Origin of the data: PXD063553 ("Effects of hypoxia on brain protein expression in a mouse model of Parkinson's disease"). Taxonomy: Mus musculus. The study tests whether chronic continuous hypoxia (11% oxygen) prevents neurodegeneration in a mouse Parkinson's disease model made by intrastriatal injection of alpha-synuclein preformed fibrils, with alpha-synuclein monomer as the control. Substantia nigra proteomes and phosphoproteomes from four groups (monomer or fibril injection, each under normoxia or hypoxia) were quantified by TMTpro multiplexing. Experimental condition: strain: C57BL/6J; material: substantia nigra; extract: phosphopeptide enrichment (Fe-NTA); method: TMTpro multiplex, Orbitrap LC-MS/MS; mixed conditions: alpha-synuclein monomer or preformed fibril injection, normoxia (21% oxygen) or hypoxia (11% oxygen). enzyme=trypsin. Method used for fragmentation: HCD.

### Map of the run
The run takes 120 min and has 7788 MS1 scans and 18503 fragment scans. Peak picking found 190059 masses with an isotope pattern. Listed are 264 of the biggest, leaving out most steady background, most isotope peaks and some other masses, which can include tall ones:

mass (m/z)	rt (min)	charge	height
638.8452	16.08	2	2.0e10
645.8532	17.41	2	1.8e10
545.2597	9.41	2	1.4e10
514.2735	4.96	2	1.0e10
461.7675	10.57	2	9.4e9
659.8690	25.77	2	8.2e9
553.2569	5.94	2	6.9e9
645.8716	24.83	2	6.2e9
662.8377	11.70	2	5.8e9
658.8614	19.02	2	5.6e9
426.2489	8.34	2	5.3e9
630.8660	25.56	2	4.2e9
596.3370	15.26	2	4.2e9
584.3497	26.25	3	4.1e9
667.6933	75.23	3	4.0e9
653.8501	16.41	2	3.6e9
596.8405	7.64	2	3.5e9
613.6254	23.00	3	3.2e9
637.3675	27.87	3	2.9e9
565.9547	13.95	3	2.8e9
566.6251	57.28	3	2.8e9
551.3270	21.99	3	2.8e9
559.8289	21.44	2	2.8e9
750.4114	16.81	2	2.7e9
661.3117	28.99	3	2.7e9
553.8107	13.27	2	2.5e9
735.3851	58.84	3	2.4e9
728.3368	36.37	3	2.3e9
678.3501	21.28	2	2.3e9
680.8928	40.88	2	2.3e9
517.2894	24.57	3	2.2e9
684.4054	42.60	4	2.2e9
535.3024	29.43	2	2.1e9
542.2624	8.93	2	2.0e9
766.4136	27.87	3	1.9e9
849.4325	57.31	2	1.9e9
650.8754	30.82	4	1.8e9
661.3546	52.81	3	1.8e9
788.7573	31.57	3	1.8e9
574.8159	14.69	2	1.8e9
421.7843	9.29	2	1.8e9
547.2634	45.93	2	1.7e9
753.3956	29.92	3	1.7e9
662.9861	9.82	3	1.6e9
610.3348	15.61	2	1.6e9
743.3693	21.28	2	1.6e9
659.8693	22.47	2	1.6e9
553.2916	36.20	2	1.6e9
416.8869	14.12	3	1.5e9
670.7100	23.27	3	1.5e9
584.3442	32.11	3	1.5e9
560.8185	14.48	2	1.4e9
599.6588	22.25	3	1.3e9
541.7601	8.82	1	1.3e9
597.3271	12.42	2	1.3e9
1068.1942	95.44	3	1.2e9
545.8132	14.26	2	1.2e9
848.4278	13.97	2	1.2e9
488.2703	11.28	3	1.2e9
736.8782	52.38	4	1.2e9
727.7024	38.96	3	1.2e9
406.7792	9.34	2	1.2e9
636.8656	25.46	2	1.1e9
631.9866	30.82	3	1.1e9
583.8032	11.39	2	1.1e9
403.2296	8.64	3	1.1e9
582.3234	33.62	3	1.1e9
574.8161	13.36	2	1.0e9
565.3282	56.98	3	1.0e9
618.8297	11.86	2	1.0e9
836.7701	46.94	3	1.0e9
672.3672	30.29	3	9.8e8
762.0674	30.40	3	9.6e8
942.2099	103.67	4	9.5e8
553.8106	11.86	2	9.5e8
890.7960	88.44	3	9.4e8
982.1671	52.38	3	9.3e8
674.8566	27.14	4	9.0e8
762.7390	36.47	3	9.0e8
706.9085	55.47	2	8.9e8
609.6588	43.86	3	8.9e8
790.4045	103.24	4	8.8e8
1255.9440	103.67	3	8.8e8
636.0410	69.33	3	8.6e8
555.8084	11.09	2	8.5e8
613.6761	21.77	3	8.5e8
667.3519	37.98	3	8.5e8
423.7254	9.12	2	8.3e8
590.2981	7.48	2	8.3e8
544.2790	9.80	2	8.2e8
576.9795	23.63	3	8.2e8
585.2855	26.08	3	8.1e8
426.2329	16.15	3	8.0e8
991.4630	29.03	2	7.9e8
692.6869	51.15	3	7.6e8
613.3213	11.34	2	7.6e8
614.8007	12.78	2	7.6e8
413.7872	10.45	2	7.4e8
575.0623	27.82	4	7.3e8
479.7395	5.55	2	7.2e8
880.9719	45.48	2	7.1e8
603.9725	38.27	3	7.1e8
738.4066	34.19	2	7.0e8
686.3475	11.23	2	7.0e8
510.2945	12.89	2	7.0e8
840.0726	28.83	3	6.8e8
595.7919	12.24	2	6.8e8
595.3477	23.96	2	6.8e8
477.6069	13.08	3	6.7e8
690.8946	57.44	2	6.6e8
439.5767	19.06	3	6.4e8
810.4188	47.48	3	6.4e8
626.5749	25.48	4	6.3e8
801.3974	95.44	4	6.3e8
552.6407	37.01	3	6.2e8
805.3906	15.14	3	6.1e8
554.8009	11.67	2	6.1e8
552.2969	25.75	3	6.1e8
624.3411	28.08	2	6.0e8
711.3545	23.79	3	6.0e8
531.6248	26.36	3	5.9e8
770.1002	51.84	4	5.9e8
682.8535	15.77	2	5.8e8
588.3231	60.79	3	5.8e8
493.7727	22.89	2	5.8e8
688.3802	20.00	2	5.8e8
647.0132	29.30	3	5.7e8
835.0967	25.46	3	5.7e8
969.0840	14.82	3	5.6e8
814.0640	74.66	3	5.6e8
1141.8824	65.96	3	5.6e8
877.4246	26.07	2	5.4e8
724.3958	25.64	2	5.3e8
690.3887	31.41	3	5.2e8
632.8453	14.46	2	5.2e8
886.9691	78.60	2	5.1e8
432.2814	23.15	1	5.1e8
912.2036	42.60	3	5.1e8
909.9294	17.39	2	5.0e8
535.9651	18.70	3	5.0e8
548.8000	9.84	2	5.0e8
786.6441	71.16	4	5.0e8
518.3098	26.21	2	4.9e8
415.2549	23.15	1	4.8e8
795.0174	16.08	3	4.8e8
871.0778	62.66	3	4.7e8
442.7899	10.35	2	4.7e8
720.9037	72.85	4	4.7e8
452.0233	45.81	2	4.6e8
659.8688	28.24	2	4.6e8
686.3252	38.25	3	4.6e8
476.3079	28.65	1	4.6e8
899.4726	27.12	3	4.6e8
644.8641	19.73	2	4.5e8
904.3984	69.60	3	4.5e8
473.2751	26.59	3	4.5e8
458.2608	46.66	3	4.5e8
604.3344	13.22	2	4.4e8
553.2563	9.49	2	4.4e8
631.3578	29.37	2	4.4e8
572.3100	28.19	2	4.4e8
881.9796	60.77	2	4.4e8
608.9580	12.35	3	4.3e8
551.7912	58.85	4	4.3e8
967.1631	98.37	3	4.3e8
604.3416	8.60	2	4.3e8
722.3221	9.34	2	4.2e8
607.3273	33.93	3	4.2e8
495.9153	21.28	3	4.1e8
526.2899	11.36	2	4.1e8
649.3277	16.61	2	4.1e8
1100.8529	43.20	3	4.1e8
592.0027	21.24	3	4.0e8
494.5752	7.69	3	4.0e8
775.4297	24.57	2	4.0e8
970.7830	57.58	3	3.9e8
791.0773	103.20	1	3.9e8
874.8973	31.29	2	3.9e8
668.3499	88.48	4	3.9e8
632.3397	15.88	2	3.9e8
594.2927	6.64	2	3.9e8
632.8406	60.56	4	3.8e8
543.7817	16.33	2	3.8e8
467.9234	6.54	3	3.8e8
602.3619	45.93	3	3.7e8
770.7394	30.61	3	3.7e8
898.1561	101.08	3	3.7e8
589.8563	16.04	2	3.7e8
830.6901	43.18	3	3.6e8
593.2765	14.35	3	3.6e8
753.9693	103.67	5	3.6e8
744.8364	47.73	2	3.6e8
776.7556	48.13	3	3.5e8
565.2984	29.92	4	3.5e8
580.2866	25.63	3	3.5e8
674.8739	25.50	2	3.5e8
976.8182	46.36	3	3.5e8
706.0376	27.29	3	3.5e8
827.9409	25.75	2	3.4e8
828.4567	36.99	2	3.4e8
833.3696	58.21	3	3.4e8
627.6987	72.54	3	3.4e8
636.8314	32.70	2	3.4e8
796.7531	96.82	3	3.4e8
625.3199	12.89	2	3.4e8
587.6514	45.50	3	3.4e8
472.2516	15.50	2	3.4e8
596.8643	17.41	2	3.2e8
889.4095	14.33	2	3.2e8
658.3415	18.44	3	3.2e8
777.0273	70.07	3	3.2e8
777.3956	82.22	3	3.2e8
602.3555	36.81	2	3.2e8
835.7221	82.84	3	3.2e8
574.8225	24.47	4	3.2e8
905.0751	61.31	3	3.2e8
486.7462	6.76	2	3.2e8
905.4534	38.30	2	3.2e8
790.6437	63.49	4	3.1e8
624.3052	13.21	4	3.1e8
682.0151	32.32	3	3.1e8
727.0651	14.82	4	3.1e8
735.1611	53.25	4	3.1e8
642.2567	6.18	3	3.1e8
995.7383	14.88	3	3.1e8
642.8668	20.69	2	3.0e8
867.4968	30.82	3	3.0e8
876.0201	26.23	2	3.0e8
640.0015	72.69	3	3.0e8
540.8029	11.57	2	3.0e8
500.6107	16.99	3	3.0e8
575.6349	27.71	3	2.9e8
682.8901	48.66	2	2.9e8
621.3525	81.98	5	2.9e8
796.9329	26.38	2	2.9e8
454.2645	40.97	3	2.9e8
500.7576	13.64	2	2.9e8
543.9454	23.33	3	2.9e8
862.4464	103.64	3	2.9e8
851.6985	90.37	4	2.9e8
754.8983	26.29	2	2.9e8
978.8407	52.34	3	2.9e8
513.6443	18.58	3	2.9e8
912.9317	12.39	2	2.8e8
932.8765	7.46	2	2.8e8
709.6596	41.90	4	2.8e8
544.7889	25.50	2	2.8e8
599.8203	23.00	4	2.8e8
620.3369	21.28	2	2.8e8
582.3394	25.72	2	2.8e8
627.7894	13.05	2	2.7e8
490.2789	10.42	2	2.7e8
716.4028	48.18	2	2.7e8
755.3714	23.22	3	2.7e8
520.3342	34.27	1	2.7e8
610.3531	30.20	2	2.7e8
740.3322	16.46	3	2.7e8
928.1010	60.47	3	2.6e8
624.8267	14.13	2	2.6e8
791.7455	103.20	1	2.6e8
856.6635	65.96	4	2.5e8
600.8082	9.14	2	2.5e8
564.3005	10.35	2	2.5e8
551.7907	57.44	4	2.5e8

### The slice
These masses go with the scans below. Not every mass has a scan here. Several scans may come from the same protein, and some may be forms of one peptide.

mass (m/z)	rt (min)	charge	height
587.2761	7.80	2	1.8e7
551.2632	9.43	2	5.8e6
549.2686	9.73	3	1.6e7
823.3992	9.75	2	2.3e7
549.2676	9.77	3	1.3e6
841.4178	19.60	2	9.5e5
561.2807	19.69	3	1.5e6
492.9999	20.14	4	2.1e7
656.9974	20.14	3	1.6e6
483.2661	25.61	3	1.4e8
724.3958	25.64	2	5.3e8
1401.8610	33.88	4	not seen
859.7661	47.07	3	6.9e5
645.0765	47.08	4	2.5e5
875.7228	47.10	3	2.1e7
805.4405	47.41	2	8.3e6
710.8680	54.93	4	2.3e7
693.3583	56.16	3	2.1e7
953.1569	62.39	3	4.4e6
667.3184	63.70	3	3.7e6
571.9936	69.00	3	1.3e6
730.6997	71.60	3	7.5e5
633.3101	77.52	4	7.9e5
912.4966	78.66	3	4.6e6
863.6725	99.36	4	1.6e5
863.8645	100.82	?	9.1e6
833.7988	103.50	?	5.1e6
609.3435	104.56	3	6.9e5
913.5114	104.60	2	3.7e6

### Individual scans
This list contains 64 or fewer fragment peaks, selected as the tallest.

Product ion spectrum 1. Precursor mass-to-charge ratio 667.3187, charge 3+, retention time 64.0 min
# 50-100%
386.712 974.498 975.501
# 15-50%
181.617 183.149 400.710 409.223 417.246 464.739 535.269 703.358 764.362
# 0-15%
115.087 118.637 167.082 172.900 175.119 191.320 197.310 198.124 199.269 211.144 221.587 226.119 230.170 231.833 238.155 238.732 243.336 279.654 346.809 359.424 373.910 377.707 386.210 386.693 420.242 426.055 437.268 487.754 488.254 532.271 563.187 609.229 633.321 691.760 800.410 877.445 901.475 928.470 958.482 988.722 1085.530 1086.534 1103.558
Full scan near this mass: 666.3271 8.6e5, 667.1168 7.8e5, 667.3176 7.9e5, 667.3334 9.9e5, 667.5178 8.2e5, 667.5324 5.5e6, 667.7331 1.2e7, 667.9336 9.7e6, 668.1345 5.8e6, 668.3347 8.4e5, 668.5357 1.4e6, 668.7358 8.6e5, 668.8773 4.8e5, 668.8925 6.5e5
Ion assignments: {"175.119": "y1", "417.246": "y3", "532.271": "y4", "633.321": "y5", "764.362": "y6", "877.445": "y7", "974.498": "y8", "487.754": "y8(2+)", "420.242": "b1", "535.269": "b2", "1085.530": "y9-NH3", "703.358": "b4-H3PO4", "800.410": "b5-H3PO4", "928.470": "b6-H3PO4"}
Candidate: (+304.21)-DDVS(+79.97)PQPLMTDLER
Reliability: very high

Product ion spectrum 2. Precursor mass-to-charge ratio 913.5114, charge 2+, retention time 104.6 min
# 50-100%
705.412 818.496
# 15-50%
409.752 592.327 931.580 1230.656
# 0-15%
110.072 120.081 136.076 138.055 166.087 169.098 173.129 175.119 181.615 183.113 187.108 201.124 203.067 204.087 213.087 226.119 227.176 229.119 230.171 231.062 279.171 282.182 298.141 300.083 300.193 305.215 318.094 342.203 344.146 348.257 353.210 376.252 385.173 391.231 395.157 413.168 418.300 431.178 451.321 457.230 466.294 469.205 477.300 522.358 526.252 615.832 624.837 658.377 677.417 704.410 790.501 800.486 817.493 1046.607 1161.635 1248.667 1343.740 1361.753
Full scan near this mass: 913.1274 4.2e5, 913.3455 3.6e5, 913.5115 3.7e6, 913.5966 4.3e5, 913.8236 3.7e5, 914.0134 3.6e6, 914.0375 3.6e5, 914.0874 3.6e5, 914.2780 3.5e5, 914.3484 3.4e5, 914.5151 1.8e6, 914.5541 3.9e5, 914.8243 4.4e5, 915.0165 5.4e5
Ion assignments: {"166.087": "y1", "279.171": "y2", "376.252": "b1", "477.300": "b2", "592.327": "b3", "705.412": "b4", "818.496": "b5", "931.580": "b6", "1046.607": "b7", "1161.635": "b8", "1248.667": "b9", "1361.753": "b10", "800.486": "b5-H2O", "1230.656": "b9-H2O", "1343.740": "b10-H2O", "348.257": "a1", "677.417": "a4", "790.501": "a5", "169.098": "VS-H2O internal", "173.129": "SL-CO internal", "183.113": "SL-H2O internal", "187.108": "VS internal", "201.124": "SL internal", "203.067": "DS internal", "227.176": "LL internal", "229.119": "DL internal", "231.062": "DD internal", "282.182": "SLV-H2O internal", "300.083": "DDS-H2O internal", "300.193": "SLV internal", "318.094": "DDS internal", "342.203": "DLL internal", "344.146": "LDD internal", "431.178": "LDDS internal", "457.230": "LLDD internal", "120.081": "F immonium", "305.215": "cleaved tag"}
Candidate: (+304.21)-ATDLLLDDSLVSLF
Reliability: very high

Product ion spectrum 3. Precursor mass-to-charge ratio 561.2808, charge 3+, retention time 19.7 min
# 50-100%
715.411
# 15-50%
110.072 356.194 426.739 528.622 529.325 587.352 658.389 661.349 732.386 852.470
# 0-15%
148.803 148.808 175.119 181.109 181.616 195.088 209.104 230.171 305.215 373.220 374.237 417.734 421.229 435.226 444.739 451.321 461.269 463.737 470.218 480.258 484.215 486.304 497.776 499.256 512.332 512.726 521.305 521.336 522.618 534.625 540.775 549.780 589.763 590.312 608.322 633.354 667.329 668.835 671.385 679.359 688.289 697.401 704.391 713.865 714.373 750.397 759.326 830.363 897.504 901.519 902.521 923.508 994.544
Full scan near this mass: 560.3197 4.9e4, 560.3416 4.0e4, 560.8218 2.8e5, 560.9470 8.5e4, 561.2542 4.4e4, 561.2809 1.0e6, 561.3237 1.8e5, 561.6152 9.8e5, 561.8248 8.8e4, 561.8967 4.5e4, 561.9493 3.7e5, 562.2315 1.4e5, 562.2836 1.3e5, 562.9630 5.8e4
Ion assignments: {"175.119": "y1", "373.220": "y3", "486.304": "y4", "587.352": "y5", "658.389": "y6", "715.411": "y7", "852.470": "y8", "426.739": "y8(2+)", "923.508": "y9", "994.544": "y10", "497.776": "y10(2+)", "688.289": "b3", "759.326": "b4", "830.363": "b5", "484.215": "b6(2+)", "512.726": "b7(2+)", "356.194": "y3-NH3", "697.401": "y7-H2O", "417.734": "y8-H2O(2+)", "461.269": "b2-H3PO4", "590.312": "b3-H3PO4", "661.349": "b4-H3PO4", "732.386": "b5-H3PO4", "435.226": "b6-H3PO4(2+)", "463.737": "b7-H3PO4(2+)", "499.256": "b8-H3PO4(2+)", "549.780": "b9-H3PO4(2+)", "589.763": "b9-H2O(2+)", "528.622": "parent-H3PO4(3+)", "181.109": "AH-CO internal", "195.088": "HG internal", "209.104": "AH internal", "110.072": "H immonium", "305.215": "cleaved tag"}
Candidate: (+304.21)-S(+79.97)SEAAHGATLPTR
Reliability: high
Could also be: (+304.21)-SS(+79.97)EAAHGATLPTR (very low)

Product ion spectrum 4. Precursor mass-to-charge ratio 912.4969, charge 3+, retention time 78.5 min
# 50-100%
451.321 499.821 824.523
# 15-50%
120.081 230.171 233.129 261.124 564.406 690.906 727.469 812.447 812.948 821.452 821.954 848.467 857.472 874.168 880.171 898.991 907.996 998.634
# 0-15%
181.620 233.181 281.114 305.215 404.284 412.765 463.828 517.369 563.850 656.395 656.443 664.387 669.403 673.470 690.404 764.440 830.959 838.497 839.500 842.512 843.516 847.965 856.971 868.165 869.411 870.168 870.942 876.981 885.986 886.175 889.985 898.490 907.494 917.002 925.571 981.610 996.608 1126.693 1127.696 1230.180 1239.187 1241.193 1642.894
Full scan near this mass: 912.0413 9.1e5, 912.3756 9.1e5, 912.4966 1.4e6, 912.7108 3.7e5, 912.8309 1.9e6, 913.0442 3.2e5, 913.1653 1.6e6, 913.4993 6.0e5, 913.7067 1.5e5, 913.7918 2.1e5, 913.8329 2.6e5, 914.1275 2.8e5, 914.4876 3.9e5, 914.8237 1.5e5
Ion assignments: {"451.321": "y1", "564.406": "y2", "727.469": "y3", "824.523": "y4", "412.765": "y4(2+)", "925.571": "y5", "996.608": "y6", "404.284": "b1", "517.369": "b2", "673.470": "b3", "998.634": "b6", "499.821": "b6(2+)", "1126.693": "b7", "563.850": "b7(2+)", "656.443": "b3-NH3", "981.610": "b6-NH3", "690.404": "b10-H3PO4(2+)", "821.452": "b12-H3PO4(2+)", "856.971": "b13-H3PO4(2+)", "907.494": "b14-H3PO4(2+)", "233.129": "PY-CO internal", "261.124": "PY internal", "120.081": "F immonium", "305.215": "cleaved tag", "690.906": "b10-H3PO4(2+) M+1", "821.954": "b12-H3PO4(2+) M+1", "1127.696": "b7 M+1"}
Candidate: (+304.21)-VIRPLDQPSS(+79.97)FDATPYIK(+304.21)
Reliability: low
Could also be: (+304.21)-VIRPLDQPS(+79.97)SFDATPYIK(+304.21) (low)

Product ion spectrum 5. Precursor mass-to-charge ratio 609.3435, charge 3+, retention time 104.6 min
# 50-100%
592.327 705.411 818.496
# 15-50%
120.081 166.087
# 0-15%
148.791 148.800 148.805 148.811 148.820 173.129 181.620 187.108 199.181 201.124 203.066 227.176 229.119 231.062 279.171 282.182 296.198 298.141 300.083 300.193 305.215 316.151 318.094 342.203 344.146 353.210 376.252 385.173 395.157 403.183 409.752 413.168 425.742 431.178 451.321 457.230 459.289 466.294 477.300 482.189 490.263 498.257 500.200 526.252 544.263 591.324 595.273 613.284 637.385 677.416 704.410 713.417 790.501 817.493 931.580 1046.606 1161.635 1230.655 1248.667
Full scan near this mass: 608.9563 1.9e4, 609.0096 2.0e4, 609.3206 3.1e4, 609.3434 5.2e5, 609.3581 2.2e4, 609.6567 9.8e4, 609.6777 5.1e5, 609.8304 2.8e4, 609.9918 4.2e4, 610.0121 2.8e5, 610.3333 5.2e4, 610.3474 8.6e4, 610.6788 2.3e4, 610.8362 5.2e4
The same neutral mass as scan 2, in a different charge state and at about the same time. The peaks in common include scan 2's b4, b5, b6, b7, b8, b9, y1 and y2.
Ion assignments: {"166.087": "y1", "279.171": "y2", "376.252": "b1", "477.300": "b2", "592.327": "b3", "705.411": "b4", "818.496": "b5", "931.580": "b6", "1046.606": "b7", "1161.635": "b8", "1248.667": "b9", "459.289": "b2-H2O", "1230.655": "b9-H2O", "677.416": "a4", "790.501": "a5", "173.129": "SL-CO internal", "187.108": "VS internal", "199.181": "LL-CO internal", "201.124": "SL internal", "203.066": "DS internal", "227.176": "LL internal", "229.119": "DL internal", "231.062": "DD internal", "282.182": "SLV-H2O internal", "298.141": "DSL-H2O internal", "300.083": "DDS-H2O internal", "300.193": "SLV internal", "316.151": "DSL internal", "318.094": "DDS internal", "342.203": "DLL internal", "344.146": "LDD internal", "431.178": "LDDS internal", "457.230": "LLDD internal", "120.081": "F immonium", "305.215": "cleaved tag"}
Candidate: (+304.21)-ATDLLLDDSLVSLF
Reliability: very high

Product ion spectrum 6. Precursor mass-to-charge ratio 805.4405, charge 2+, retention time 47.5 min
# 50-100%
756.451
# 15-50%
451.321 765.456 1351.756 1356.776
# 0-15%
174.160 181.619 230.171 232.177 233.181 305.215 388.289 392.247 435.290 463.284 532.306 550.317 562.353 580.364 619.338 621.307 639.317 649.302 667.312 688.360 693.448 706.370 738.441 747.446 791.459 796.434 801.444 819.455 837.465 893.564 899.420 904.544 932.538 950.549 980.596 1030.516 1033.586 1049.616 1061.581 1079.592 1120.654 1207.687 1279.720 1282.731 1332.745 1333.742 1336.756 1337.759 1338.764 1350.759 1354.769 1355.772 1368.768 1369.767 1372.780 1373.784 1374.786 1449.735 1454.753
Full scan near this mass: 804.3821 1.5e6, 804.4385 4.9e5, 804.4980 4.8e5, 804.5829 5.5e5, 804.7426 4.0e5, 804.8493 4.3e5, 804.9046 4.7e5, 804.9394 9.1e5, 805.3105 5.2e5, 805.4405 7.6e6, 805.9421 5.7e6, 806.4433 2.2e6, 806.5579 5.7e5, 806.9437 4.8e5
Ion assignments: {"451.321": "y1", "580.364": "y2", "693.448": "y3", "893.564": "y5", "980.596": "y6", "392.247": "b1", "463.284": "b2", "1030.516": "b7", "562.353": "y2-H2O", "1049.616": "y7-H3PO4", "1120.654": "y8-H3PO4", "532.306": "b3-H3PO4", "619.338": "b4-H3PO4", "706.370": "b5-H3PO4", "819.455": "b6-H3PO4", "899.420": "b6-H2O", "932.538": "b7-H3PO4", "1061.581": "b8-H3PO4", "435.290": "a2", "756.451": "parent-H3PO4(2+)", "796.434": "parent-H2O(2+)", "305.215": "cleaved tag"}
Candidate: (+304.21)-SAS(+79.97)SSLLEK(+304.21)
Reliability: moderate
Could also be: (+304.21)-SASS(+79.97)SLLEK(+304.21) (very low)

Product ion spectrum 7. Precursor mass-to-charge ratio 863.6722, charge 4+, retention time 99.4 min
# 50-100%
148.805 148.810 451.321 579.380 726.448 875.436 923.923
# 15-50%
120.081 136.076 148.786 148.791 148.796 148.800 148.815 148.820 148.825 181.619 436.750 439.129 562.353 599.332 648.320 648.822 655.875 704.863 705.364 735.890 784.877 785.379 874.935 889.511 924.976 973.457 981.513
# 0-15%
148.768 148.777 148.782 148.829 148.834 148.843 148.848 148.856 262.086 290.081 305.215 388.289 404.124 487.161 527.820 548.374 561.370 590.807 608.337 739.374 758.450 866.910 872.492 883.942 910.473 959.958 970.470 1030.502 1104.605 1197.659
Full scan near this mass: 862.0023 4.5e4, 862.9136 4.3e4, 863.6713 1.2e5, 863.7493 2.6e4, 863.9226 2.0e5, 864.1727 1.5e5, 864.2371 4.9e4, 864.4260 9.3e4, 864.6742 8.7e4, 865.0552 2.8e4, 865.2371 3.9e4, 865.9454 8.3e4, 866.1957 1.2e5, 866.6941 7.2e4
Ion assignments: {"451.321": "y1", "579.380": "y2", "726.448": "y3", "889.511": "y4", "1104.605": "y6", "970.470": "b5", "590.807": "b7(2+)", "648.320": "b8(2+)", "704.863": "b9(2+)", "784.877": "b10(2+)", "923.923": "b12(2+)", "973.457": "b13(2+)", "561.370": "y2-H2O", "562.353": "y2-NH3", "758.450": "b4-H3PO4", "872.492": "b5-H3PO4", "436.750": "b5-H3PO4(2+)", "1197.659": "b8-H3PO4", "599.332": "b8-H3PO4(2+)", "655.875": "b9-H3PO4(2+)", "735.890": "b10-H3PO4(2+)", "874.935": "b12-H3PO4(2+)", "262.086": "C(+57.02)E-CO internal", "290.081": "C(+57.02)E internal", "404.124": "C(+57.02)EN internal", "439.129": "C(+57.02)YD internal", "120.081": "F immonium", "136.076": "Y immonium", "305.215": "cleaved tag", "648.822": "b8(2+) M+1", "705.364": "b9(2+) M+1", "785.379": "b10(2+) M+1", "875.436": "b12-H3PO4(2+) M+1"}
Candidate: (+304.21)-DRLS(+79.97)NPLDIC(+57.02)YDVLC(+57.02)ENTYFQK(+304.21)
Reliability: very high

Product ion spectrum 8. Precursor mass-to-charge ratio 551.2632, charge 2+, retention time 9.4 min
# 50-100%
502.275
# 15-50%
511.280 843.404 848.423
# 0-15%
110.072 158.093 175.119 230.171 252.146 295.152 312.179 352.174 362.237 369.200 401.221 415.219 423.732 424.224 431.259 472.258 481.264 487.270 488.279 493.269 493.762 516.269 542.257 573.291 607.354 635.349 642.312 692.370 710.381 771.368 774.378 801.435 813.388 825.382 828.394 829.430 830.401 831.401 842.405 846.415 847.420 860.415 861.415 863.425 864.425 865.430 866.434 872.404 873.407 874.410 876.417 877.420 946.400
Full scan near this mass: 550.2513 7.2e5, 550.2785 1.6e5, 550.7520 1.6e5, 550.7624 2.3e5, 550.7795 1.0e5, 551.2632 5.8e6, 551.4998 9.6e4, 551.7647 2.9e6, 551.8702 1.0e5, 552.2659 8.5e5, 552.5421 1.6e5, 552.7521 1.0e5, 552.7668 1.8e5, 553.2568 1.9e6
Ion assignments: {"175.119": "y1", "312.179": "y2", "369.200": "y3", "516.269": "y4", "573.291": "y5", "362.237": "b1", "158.093": "y1-NH3", "295.152": "y2-NH3", "352.174": "y3-NH3", "642.312": "y6-H3PO4", "431.259": "b2-H3PO4", "488.279": "b3-H3PO4", "635.349": "b4-H3PO4", "692.370": "b5-H3PO4", "829.430": "b6-H3PO4", "415.219": "b6-H3PO4(2+)", "502.275": "parent-H3PO4(2+)", "542.257": "parent-H2O(2+)", "110.072": "H immonium"}
Candidate: (+304.21)-GS(+79.97)GFGHR
Reliability: very high

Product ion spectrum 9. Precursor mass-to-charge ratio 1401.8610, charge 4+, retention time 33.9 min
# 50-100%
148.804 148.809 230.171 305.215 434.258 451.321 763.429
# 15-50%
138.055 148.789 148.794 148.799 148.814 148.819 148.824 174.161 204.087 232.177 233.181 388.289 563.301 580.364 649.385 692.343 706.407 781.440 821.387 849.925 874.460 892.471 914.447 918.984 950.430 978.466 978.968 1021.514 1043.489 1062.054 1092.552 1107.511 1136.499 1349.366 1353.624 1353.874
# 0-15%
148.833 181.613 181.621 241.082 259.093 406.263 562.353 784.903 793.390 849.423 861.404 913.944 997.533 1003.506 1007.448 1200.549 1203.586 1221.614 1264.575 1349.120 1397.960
Ion assignments: none
Candidate: unassigned

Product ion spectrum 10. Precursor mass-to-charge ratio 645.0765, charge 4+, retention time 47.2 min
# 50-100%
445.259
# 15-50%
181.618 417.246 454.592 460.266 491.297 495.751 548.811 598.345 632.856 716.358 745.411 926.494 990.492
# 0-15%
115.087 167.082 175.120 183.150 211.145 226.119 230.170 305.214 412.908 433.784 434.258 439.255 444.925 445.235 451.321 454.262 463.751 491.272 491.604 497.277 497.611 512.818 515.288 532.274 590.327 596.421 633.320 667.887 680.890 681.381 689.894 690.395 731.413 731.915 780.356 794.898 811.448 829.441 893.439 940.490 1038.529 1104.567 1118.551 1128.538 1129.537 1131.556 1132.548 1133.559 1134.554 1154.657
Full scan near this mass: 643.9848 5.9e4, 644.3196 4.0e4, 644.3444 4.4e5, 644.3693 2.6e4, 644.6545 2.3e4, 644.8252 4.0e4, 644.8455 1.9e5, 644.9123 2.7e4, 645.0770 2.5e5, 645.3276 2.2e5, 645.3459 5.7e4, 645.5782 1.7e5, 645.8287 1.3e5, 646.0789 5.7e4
Compared with scan 1, the neutral mass is about 577.34 Da heavier. The peaks in common include that scan's y1, y3, y4 and y5.
Ion assignments: {"175.120": "y1", "417.246": "y3", "532.274": "y4", "633.320": "y5", "780.356": "y6", "893.439": "y7", "990.492": "y8", "495.751": "y8(2+)", "1118.551": "y9", "434.258": "b1", "433.784": "b2(2+)", "491.297": "b3(2+)", "548.811": "b4(2+)", "598.345": "b5(2+)", "716.358": "y6-CH4SO", "829.441": "y7-CH4SO", "926.494": "y8-CH4SO", "463.751": "y8-CH4SO(2+)", "632.856": "b6-H3PO4(2+)", "681.381": "b7-H3PO4(2+)", "745.411": "b8-H3PO4(2+)", "305.214": "cleaved tag"}
Candidate: (+304.21)-EK(+304.21)DDVS(+79.97)PQPLM(+15.99)TDLER
Reliability: very high

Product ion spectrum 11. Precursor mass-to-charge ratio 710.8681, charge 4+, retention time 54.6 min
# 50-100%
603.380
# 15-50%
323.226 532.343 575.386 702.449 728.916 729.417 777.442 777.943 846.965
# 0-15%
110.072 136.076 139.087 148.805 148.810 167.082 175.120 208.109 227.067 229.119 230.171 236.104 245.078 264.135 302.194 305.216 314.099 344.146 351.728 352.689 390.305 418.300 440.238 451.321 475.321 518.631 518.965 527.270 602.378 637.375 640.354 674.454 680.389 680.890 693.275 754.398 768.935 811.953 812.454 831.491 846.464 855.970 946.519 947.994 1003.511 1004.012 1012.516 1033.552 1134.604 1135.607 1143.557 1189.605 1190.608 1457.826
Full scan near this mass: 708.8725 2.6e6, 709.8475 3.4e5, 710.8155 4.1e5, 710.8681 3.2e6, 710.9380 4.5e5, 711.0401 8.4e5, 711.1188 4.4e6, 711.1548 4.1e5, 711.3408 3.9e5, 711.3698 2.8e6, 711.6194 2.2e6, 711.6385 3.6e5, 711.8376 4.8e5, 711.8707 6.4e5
Ion assignments: none
Candidate: no confident match

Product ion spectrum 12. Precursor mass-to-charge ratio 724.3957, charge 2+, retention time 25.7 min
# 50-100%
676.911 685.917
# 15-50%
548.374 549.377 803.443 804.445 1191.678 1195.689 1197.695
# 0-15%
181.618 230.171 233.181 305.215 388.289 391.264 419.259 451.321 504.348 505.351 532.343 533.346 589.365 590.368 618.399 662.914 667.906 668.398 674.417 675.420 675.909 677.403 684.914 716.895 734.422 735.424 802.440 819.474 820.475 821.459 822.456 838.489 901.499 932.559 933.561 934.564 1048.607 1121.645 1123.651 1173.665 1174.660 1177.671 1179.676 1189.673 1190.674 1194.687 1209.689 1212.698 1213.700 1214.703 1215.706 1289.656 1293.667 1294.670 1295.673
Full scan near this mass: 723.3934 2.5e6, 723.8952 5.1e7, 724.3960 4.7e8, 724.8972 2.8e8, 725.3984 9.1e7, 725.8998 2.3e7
Ion assignments: {"451.321": "y1", "548.374": "y2", "419.259": "b1", "532.343": "b2", "589.365": "b3", "674.417": "y4-H3PO4", "802.440": "b6-H3PO4", "391.264": "a1", "504.348": "a2", "305.215": "cleaved tag"}
Candidate: (+304.21)-NLGSGS(+79.97)PK(+304.21)
Reliability: low
Could also be: (+304.21)-NLGS(+79.97)GSPK(+304.21) (very low)

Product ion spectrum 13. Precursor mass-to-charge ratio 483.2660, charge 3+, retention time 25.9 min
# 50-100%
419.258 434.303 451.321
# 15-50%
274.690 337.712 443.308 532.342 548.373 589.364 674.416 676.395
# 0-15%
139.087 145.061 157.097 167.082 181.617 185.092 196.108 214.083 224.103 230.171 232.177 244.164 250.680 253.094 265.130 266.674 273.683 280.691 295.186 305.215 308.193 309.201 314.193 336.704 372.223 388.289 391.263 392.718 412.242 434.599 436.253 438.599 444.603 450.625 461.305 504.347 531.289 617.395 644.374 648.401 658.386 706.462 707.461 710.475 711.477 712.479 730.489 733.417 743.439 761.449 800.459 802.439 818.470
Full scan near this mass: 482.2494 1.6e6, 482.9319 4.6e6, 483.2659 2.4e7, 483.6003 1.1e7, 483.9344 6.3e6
Ion assignments: {"451.321": "y1", "548.373": "y2", "274.690": "y2(2+)", "419.258": "b1", "532.342": "b2", "589.364": "b3", "676.395": "b4", "733.417": "b5", "617.395": "y3-H3PO4", "309.201": "y3-H3PO4(2+)", "674.416": "y4-H3PO4", "337.712": "y4-H3PO4(2+)", "761.449": "y5-H3PO4", "818.470": "y6-H3PO4", "658.386": "b4-H2O", "802.439": "b6-H3PO4", "391.263": "a1", "504.347": "a2", "648.401": "a4", "145.061": "GS internal", "305.215": "cleaved tag"}
Candidate: (+304.21)-NLGSGS(+79.97)PK(+304.21)
Reliability: very high

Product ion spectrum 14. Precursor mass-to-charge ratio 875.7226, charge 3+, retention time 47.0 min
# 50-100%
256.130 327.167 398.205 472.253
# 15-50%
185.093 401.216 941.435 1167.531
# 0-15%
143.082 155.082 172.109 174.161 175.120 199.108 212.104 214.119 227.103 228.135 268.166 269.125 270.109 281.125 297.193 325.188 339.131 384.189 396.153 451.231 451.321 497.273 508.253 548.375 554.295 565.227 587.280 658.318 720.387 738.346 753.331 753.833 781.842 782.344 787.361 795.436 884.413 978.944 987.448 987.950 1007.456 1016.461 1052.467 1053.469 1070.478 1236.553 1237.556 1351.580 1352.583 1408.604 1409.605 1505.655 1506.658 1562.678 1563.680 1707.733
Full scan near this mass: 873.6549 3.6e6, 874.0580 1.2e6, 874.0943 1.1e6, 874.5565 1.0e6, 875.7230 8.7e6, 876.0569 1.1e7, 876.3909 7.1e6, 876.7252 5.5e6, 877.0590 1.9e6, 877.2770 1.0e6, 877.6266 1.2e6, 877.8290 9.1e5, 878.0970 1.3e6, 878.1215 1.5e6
Ion assignments: {"175.120": "y1", "401.216": "y3", "472.253": "y4", "587.280": "y5", "658.318": "y6", "787.361": "y7", "884.413": "y8", "941.435": "y9", "1070.478": "y10", "1167.531": "y11", "185.093": "b2", "256.130": "b3", "327.167": "b4", "398.205": "b5", "497.273": "b6", "554.295": "b7", "384.189": "y3-NH3", "1052.467": "y10-H2O", "1236.553": "y12-H3PO4", "1351.580": "y13-H3PO4", "1408.604": "y14-H3PO4", "1505.655": "y15-H3PO4", "753.331": "y15-H3PO4(2+)", "1562.678": "y16-H3PO4", "781.842": "y16-H3PO4(2+)", "987.448": "y21-H3PO4(2+)", "228.135": "a3", "143.082": "AA internal", "155.082": "GP internal", "199.108": "PE-CO internal", "212.104": "GPG internal", "214.119": "AAA internal", "227.103": "PE internal", "268.166": "PGL internal", "270.109": "PGD internal", "325.188": "AVGP internal", "753.833": "y15-H3PO4(2+) M+1", "782.344": "y16-H3PO4(2+) M+1", "1053.469": "y10-H2O M+1", "1237.556": "y12-H3PO4 M+1", "1352.583": "y13-H3PO4 M+1", "1409.605": "y14-H3PO4 M+1", "1506.658": "y15-H3PO4 M+1", "1563.680": "y16-H3PO4 M+1"}
Candidate: (+42.01)-AAAAAVGPGLGSGPGDS(+79.97)PEGPEADAPER
Reliability: very high

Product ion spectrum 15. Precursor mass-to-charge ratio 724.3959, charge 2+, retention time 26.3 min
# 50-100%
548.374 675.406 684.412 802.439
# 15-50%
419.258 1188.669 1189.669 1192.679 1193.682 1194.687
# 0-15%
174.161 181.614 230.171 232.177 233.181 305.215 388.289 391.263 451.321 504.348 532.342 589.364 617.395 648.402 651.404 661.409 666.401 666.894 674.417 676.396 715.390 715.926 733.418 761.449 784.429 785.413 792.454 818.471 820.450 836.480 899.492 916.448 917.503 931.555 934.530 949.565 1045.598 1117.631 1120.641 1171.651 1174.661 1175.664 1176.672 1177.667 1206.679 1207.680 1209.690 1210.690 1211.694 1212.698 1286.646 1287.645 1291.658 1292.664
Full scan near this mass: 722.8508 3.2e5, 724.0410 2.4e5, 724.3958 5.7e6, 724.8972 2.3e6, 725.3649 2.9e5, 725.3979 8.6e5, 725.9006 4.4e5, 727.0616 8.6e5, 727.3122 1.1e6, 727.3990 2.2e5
Same neutral mass as scan 13, at another charge and at about the same time. The peaks in common include that scan's b1, b2, b3, b4, b5, y1 and y2.
Ion assignments: {"451.321": "y1", "548.374": "y2", "916.448": "y6", "419.258": "b1", "532.342": "b2", "589.364": "b3", "676.396": "b4", "733.418": "b5", "617.395": "y3-H3PO4", "674.417": "y4-H3PO4", "761.449": "y5-H3PO4", "818.471": "y6-H3PO4", "931.555": "y7-H3PO4", "802.439": "b6-H3PO4", "899.492": "b7-H3PO4", "391.263": "a1", "504.348": "a2", "648.402": "a4", "675.406": "parent-H3PO4(2+)", "715.390": "parent-H2O(2+)", "305.215": "cleaved tag"}
Candidate: (+304.21)-NLGSGS(+79.97)PK(+304.21)
Reliability: very high

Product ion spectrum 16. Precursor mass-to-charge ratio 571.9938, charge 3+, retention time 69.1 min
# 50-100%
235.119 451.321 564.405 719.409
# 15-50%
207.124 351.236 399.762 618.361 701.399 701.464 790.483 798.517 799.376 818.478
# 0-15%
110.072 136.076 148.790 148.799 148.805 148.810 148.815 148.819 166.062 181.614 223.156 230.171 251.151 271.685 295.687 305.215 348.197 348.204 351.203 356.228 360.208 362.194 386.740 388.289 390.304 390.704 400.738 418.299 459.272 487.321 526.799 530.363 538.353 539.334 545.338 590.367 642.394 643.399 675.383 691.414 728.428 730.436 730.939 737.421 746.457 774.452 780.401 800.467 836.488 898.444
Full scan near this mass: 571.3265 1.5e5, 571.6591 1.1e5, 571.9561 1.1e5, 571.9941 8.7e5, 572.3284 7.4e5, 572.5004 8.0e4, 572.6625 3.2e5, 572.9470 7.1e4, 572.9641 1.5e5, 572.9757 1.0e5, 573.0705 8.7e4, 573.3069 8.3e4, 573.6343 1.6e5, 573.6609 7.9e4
Ion assignments: {"451.321": "y1", "564.405": "y2", "701.464": "y3", "351.236": "y3(2+)", "798.517": "y4", "399.762": "y4(2+)", "418.299": "b1", "487.321": "b2-H3PO4", "618.361": "b3-H3PO4", "719.409": "b4-H3PO4", "799.376": "b4-H2O", "818.478": "b5-H3PO4", "898.444": "b5-H2O", "526.799": "b7-H3PO4(2+)", "390.304": "a1", "539.334": "parent-H3PO4(3+)", "207.124": "PH-CO internal", "223.156": "HI-CO internal", "235.119": "PH internal", "251.151": "HI internal", "348.204": "PHI internal", "110.072": "H immonium", "305.215": "cleaved tag"}
Candidate: (+304.21)-LS(+79.97)MTVPHIK(+304.21)
Reliability: very high

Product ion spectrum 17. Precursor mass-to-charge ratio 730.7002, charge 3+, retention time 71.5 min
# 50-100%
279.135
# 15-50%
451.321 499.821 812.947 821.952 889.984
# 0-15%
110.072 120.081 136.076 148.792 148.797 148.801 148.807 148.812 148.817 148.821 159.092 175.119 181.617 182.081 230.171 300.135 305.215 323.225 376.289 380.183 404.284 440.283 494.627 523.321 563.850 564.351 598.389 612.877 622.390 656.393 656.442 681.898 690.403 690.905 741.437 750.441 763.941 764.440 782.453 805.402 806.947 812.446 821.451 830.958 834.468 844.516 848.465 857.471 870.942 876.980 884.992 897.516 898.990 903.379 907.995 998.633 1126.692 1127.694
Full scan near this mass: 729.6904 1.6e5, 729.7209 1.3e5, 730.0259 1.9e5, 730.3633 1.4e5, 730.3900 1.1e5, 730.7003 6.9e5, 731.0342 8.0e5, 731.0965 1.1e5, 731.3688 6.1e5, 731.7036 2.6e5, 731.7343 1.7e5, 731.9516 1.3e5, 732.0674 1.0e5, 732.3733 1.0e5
Ion assignments: {"182.081": "y1", "279.135": "y2", "380.183": "y3", "404.284": "b1", "998.633": "b6", "499.821": "b6(2+)", "1126.692": "b7", "563.850": "b7(2+)", "656.442": "b3-NH3", "690.403": "b10-H3PO4(2+)", "763.941": "b11-H3PO4(2+)", "821.451": "b12-H3PO4(2+)", "376.289": "a1", "120.081": "F immonium", "136.076": "Y immonium", "305.215": "cleaved tag", "564.351": "b7(2+) M+1", "764.440": "b11-H3PO4(2+) M+1"}
Candidate: (+304.21)-VIRPLDQPS(+79.97)SFDATPY
Reliability: low
Could also be: (+304.21)-VIRPLDQPSS(+79.97)FDATPY (low)

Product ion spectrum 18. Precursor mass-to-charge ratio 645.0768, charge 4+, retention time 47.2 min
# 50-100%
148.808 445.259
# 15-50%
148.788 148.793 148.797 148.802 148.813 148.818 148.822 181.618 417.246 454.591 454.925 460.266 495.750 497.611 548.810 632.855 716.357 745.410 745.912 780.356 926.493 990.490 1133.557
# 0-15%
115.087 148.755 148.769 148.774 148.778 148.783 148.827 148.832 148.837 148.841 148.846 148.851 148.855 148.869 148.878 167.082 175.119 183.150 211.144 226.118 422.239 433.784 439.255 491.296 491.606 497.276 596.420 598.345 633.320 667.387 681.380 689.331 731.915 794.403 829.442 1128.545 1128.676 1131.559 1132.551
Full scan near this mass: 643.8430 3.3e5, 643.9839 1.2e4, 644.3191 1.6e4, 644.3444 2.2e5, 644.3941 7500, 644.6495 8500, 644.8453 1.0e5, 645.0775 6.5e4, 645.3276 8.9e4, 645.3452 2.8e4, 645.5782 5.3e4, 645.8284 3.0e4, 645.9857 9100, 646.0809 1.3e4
The same precursor as scan 10 and at about the same time. Recurring here: scan 10's b4(2+), b5(2+), y1, y3, y5, y6, y8 and y8(2+).
Ion assignments: {"175.119": "y1", "417.246": "y3", "633.320": "y5", "780.356": "y6", "990.490": "y8", "495.750": "y8(2+)", "433.784": "b2(2+)", "491.296": "b3(2+)", "548.810": "b4(2+)", "598.345": "b5(2+)", "794.403": "b8(2+)", "716.357": "y6-CH4SO", "829.442": "y7-CH4SO", "926.493": "y8-CH4SO", "632.855": "b6-H3PO4(2+)", "681.380": "b7-H3PO4(2+)", "745.410": "b8-H3PO4(2+)", "745.912": "b8-H3PO4(2+) M+1"}
Candidate: (+304.21)-EK(+304.21)DDVS(+79.97)PQPLM(+15.99)TDLER
Reliability: very high

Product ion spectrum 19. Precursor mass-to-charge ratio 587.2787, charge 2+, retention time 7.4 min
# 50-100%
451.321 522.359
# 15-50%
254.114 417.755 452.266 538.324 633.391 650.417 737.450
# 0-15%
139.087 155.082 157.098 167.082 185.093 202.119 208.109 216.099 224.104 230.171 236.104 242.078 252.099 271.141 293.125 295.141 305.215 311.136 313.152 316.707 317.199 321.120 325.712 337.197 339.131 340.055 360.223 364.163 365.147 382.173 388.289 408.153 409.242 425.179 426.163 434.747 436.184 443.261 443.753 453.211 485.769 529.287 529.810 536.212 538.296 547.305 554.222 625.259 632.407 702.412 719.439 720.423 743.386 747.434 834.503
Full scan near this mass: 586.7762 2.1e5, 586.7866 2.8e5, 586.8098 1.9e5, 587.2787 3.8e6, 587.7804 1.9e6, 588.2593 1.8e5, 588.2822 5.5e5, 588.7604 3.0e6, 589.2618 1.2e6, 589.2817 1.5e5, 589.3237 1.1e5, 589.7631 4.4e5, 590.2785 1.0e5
Ion assignments: none
Candidate: unassigned

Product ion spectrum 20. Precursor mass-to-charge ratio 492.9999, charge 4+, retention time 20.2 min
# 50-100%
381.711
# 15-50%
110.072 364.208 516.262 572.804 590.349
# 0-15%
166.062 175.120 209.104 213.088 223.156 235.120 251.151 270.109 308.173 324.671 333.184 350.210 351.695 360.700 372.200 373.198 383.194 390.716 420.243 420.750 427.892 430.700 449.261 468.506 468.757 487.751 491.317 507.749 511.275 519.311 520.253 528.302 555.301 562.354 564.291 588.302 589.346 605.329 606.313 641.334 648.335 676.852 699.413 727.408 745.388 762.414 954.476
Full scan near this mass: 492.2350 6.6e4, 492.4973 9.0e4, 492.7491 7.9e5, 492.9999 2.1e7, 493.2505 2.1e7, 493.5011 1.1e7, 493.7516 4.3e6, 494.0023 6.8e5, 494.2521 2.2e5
Ion assignments: {"175.120": "y1", "430.700": "y6(2+)", "420.243": "b1", "519.311": "b2", "590.349": "b3", "727.408": "b4", "364.208": "b4(2+)", "420.750": "b5(2+)", "449.261": "b6(2+)", "555.301": "b8(2+)", "372.200": "y3-H3PO4", "528.302": "y4-H3PO4", "333.184": "y5-H3PO4(2+)", "762.414": "y6-H3PO4", "381.711": "y6-H3PO4(2+)", "487.751": "y8-H3PO4(2+)", "516.262": "y9-H3PO4(2+)", "572.804": "y10-H3PO4(2+)", "641.334": "y11-H3PO4(2+)", "676.852": "y12-H3PO4(2+)", "491.317": "a2", "562.354": "a3", "699.413": "a4", "468.506": "parent-H3PO4(4+)", "209.104": "AH internal", "213.088": "PD internal", "223.156": "HL-CO internal", "235.120": "PH internal", "251.151": "HL internal", "270.109": "GPD internal", "308.173": "VAH internal", "383.194": "LGPD internal", "110.072": "H immonium", "468.757": "parent-H3PO4(4+) M+1"}
Candidate: (+304.21)-DVAHLGPDPHRQS(+79.97)R
Reliability: very high

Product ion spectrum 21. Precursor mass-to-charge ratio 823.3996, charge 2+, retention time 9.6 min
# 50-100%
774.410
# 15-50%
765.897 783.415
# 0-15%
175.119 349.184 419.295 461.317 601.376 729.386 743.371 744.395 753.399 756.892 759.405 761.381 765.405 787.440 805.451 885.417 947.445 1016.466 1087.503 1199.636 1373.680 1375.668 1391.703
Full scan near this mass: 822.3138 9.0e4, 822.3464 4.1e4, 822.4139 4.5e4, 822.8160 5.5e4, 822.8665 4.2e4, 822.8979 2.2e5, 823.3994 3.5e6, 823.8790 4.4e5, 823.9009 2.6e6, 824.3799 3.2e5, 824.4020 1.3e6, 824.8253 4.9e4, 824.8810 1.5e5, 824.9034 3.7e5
Ion assignments: {"175.119": "y1", "349.184": "y3", "761.381": "y7", "947.445": "y9", "461.317": "b1", "885.417": "b5", "743.371": "y7-H2O", "1016.466": "y10-H3PO4", "1087.503": "y11-H3PO4", "601.376": "b3-H3PO4", "787.440": "b5-H3PO4", "1199.636": "b9-H3PO4", "774.410": "parent-H3PO4(2+)"}
Candidate: (+304.21)-RAS(+79.97)GEPSVESSR
Reliability: very high

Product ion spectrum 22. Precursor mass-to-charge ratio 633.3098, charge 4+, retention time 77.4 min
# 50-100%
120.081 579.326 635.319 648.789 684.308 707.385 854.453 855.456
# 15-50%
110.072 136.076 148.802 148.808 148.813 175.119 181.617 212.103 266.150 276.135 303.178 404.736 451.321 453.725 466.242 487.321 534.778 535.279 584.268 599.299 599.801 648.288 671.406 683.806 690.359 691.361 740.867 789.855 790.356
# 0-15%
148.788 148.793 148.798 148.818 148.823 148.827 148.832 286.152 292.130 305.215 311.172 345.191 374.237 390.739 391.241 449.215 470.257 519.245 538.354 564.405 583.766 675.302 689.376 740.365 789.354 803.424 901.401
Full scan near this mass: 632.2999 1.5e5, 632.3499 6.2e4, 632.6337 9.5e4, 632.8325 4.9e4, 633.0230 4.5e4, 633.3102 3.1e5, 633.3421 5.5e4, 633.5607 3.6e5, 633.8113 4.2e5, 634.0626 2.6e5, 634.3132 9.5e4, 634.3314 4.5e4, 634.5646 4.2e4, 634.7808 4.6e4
Ion assignments: {"175.119": "y1", "303.178": "y2", "466.242": "y3", "579.326": "y4", "707.385": "y5", "854.453": "y6", "453.725": "b5(2+)", "519.245": "b6(2+)", "583.766": "b7(2+)", "648.288": "b8(2+)", "683.806": "b9(2+)", "789.354": "b11(2+)", "286.152": "y2-NH3", "449.215": "y3-NH3", "690.359": "y5-NH3", "487.321": "b2-H3PO4", "671.406": "b4-H3PO4", "404.736": "b5-H3PO4(2+)", "470.257": "b6-H3PO4(2+)", "534.778": "b7-H3PO4(2+)", "599.299": "b8-H3PO4(2+)", "740.365": "b11-H3PO4(2+)", "212.103": "PN internal", "276.135": "FQ internal", "292.130": "YQ internal", "311.172": "PNV internal", "110.072": "H immonium", "120.081": "F immonium", "136.076": "Y immonium", "305.215": "cleaved tag", "535.279": "b7-H3PO4(2+) M+1", "599.801": "b8-H3PO4(2+) M+1", "789.855": "b11(2+) M+1", "790.356": "b11(2+) M+2", "855.456": "y6 M+1"}
Candidate: (+304.21)-S(+79.97)LPSHMEEAPNVFQLYQR
Reliability: high

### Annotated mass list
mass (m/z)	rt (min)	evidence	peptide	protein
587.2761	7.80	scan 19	not assigned	-
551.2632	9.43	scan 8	(+304.21)-GS(+79.97)GFGHR	Gjb1
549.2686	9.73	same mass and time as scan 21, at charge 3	(+304.21)-RAS(+79.97)GEPSVESSR	Dpysl2
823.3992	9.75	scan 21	(+304.21)-RAS(+79.97)GEPSVESSR	Dpysl2
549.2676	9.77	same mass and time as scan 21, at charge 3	(+304.21)-RAS(+79.97)GEPSVESSR	Dpysl2
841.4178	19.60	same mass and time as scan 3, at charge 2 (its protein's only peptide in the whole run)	(+304.21)-S(+79.97)SEAAHGATLPTR (site uncertain)	Sptbn2 (rests on one peptide)
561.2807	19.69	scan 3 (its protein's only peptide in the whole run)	(+304.21)-S(+79.97)SEAAHGATLPTR (site uncertain)	Sptbn2 (rests on one peptide)
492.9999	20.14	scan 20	(+304.21)-DVAHLGPDPHRQS(+79.97)R	Dpysl2
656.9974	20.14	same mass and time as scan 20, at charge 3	(+304.21)-DVAHLGPDPHRQS(+79.97)R	Dpysl2
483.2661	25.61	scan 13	(+304.21)-NLGSGS(+79.97)PK(+304.21)	Dpysl2
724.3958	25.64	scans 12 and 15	(+304.21)-NLGSGS(+79.97)PK(+304.21)	Dpysl2
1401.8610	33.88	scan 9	not assigned	-
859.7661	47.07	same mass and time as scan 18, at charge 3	(+304.21)-EK(+304.21)DDVS(+79.97)PQPLM(+15.99)TDLER	Vps13d
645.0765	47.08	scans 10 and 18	(+304.21)-EK(+304.21)DDVS(+79.97)PQPLM(+15.99)TDLER	Vps13d
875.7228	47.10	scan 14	(+42.01)-AAAAAVGPGLGSGPGDS(+79.97)PEGPEADAPER	Vps51
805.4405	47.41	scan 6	(+304.21)-SAS(+79.97)SSLLEK(+304.21) (site uncertain)	Ppp1r12c
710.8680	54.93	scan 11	not assigned	-
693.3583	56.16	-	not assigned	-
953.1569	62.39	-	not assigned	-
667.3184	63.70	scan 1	(+304.21)-DDVS(+79.97)PQPLMTDLER	Vps13d
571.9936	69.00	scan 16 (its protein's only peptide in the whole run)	(+304.21)-LS(+79.97)MTVPHIK(+304.21)	Trpm2 (rests on one peptide)
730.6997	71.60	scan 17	(+304.21)-VIRPLDQPS(+79.97)SFDATPY (site uncertain)	Cand1
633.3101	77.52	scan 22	(+304.21)-S(+79.97)LPSHMEEAPNVFQLYQR	Vps13d
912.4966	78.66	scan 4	(+304.21)-VIRPLDQPSS(+79.97)FDATPYIK(+304.21) (site uncertain)	Cand1
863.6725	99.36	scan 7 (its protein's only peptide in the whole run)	(+304.21)-DRLS(+79.97)NPLDIC(+57.02)YDVLC(+57.02)ENTYFQK(+304.21)	Wdr11 (rests on one peptide)
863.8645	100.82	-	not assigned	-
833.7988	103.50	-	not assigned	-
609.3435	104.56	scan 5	(+304.21)-ATDLLLDDSLVSLF	Prdx5
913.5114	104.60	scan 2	(+304.21)-ATDLLLDDSLVSLF	Prdx5

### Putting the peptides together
- Scans 1, 10, 18 and 22: 3 peptides of Vacuolar protein sorting 13D (Vps13d, B1ART2). These scans cover residues 1134-1149 and 1725-1742 of its 4390 residues.
- Scans 4 and 17: 2 peptides of Cullin-associated NEDD8-dissociated protein 1 (Cand1, Q6ZQ38). These scans cover residues 549-566 of its 1230 residues.
- Scans 13, 15, 20 and 21: 3 peptides of Dihydropyrimidinase-related protein 2 (Dpysl2, A0AAQ4VMY7). These scans cover residues 22-29 and 70-95 of its 673 residues. Scan 12 may belong here too.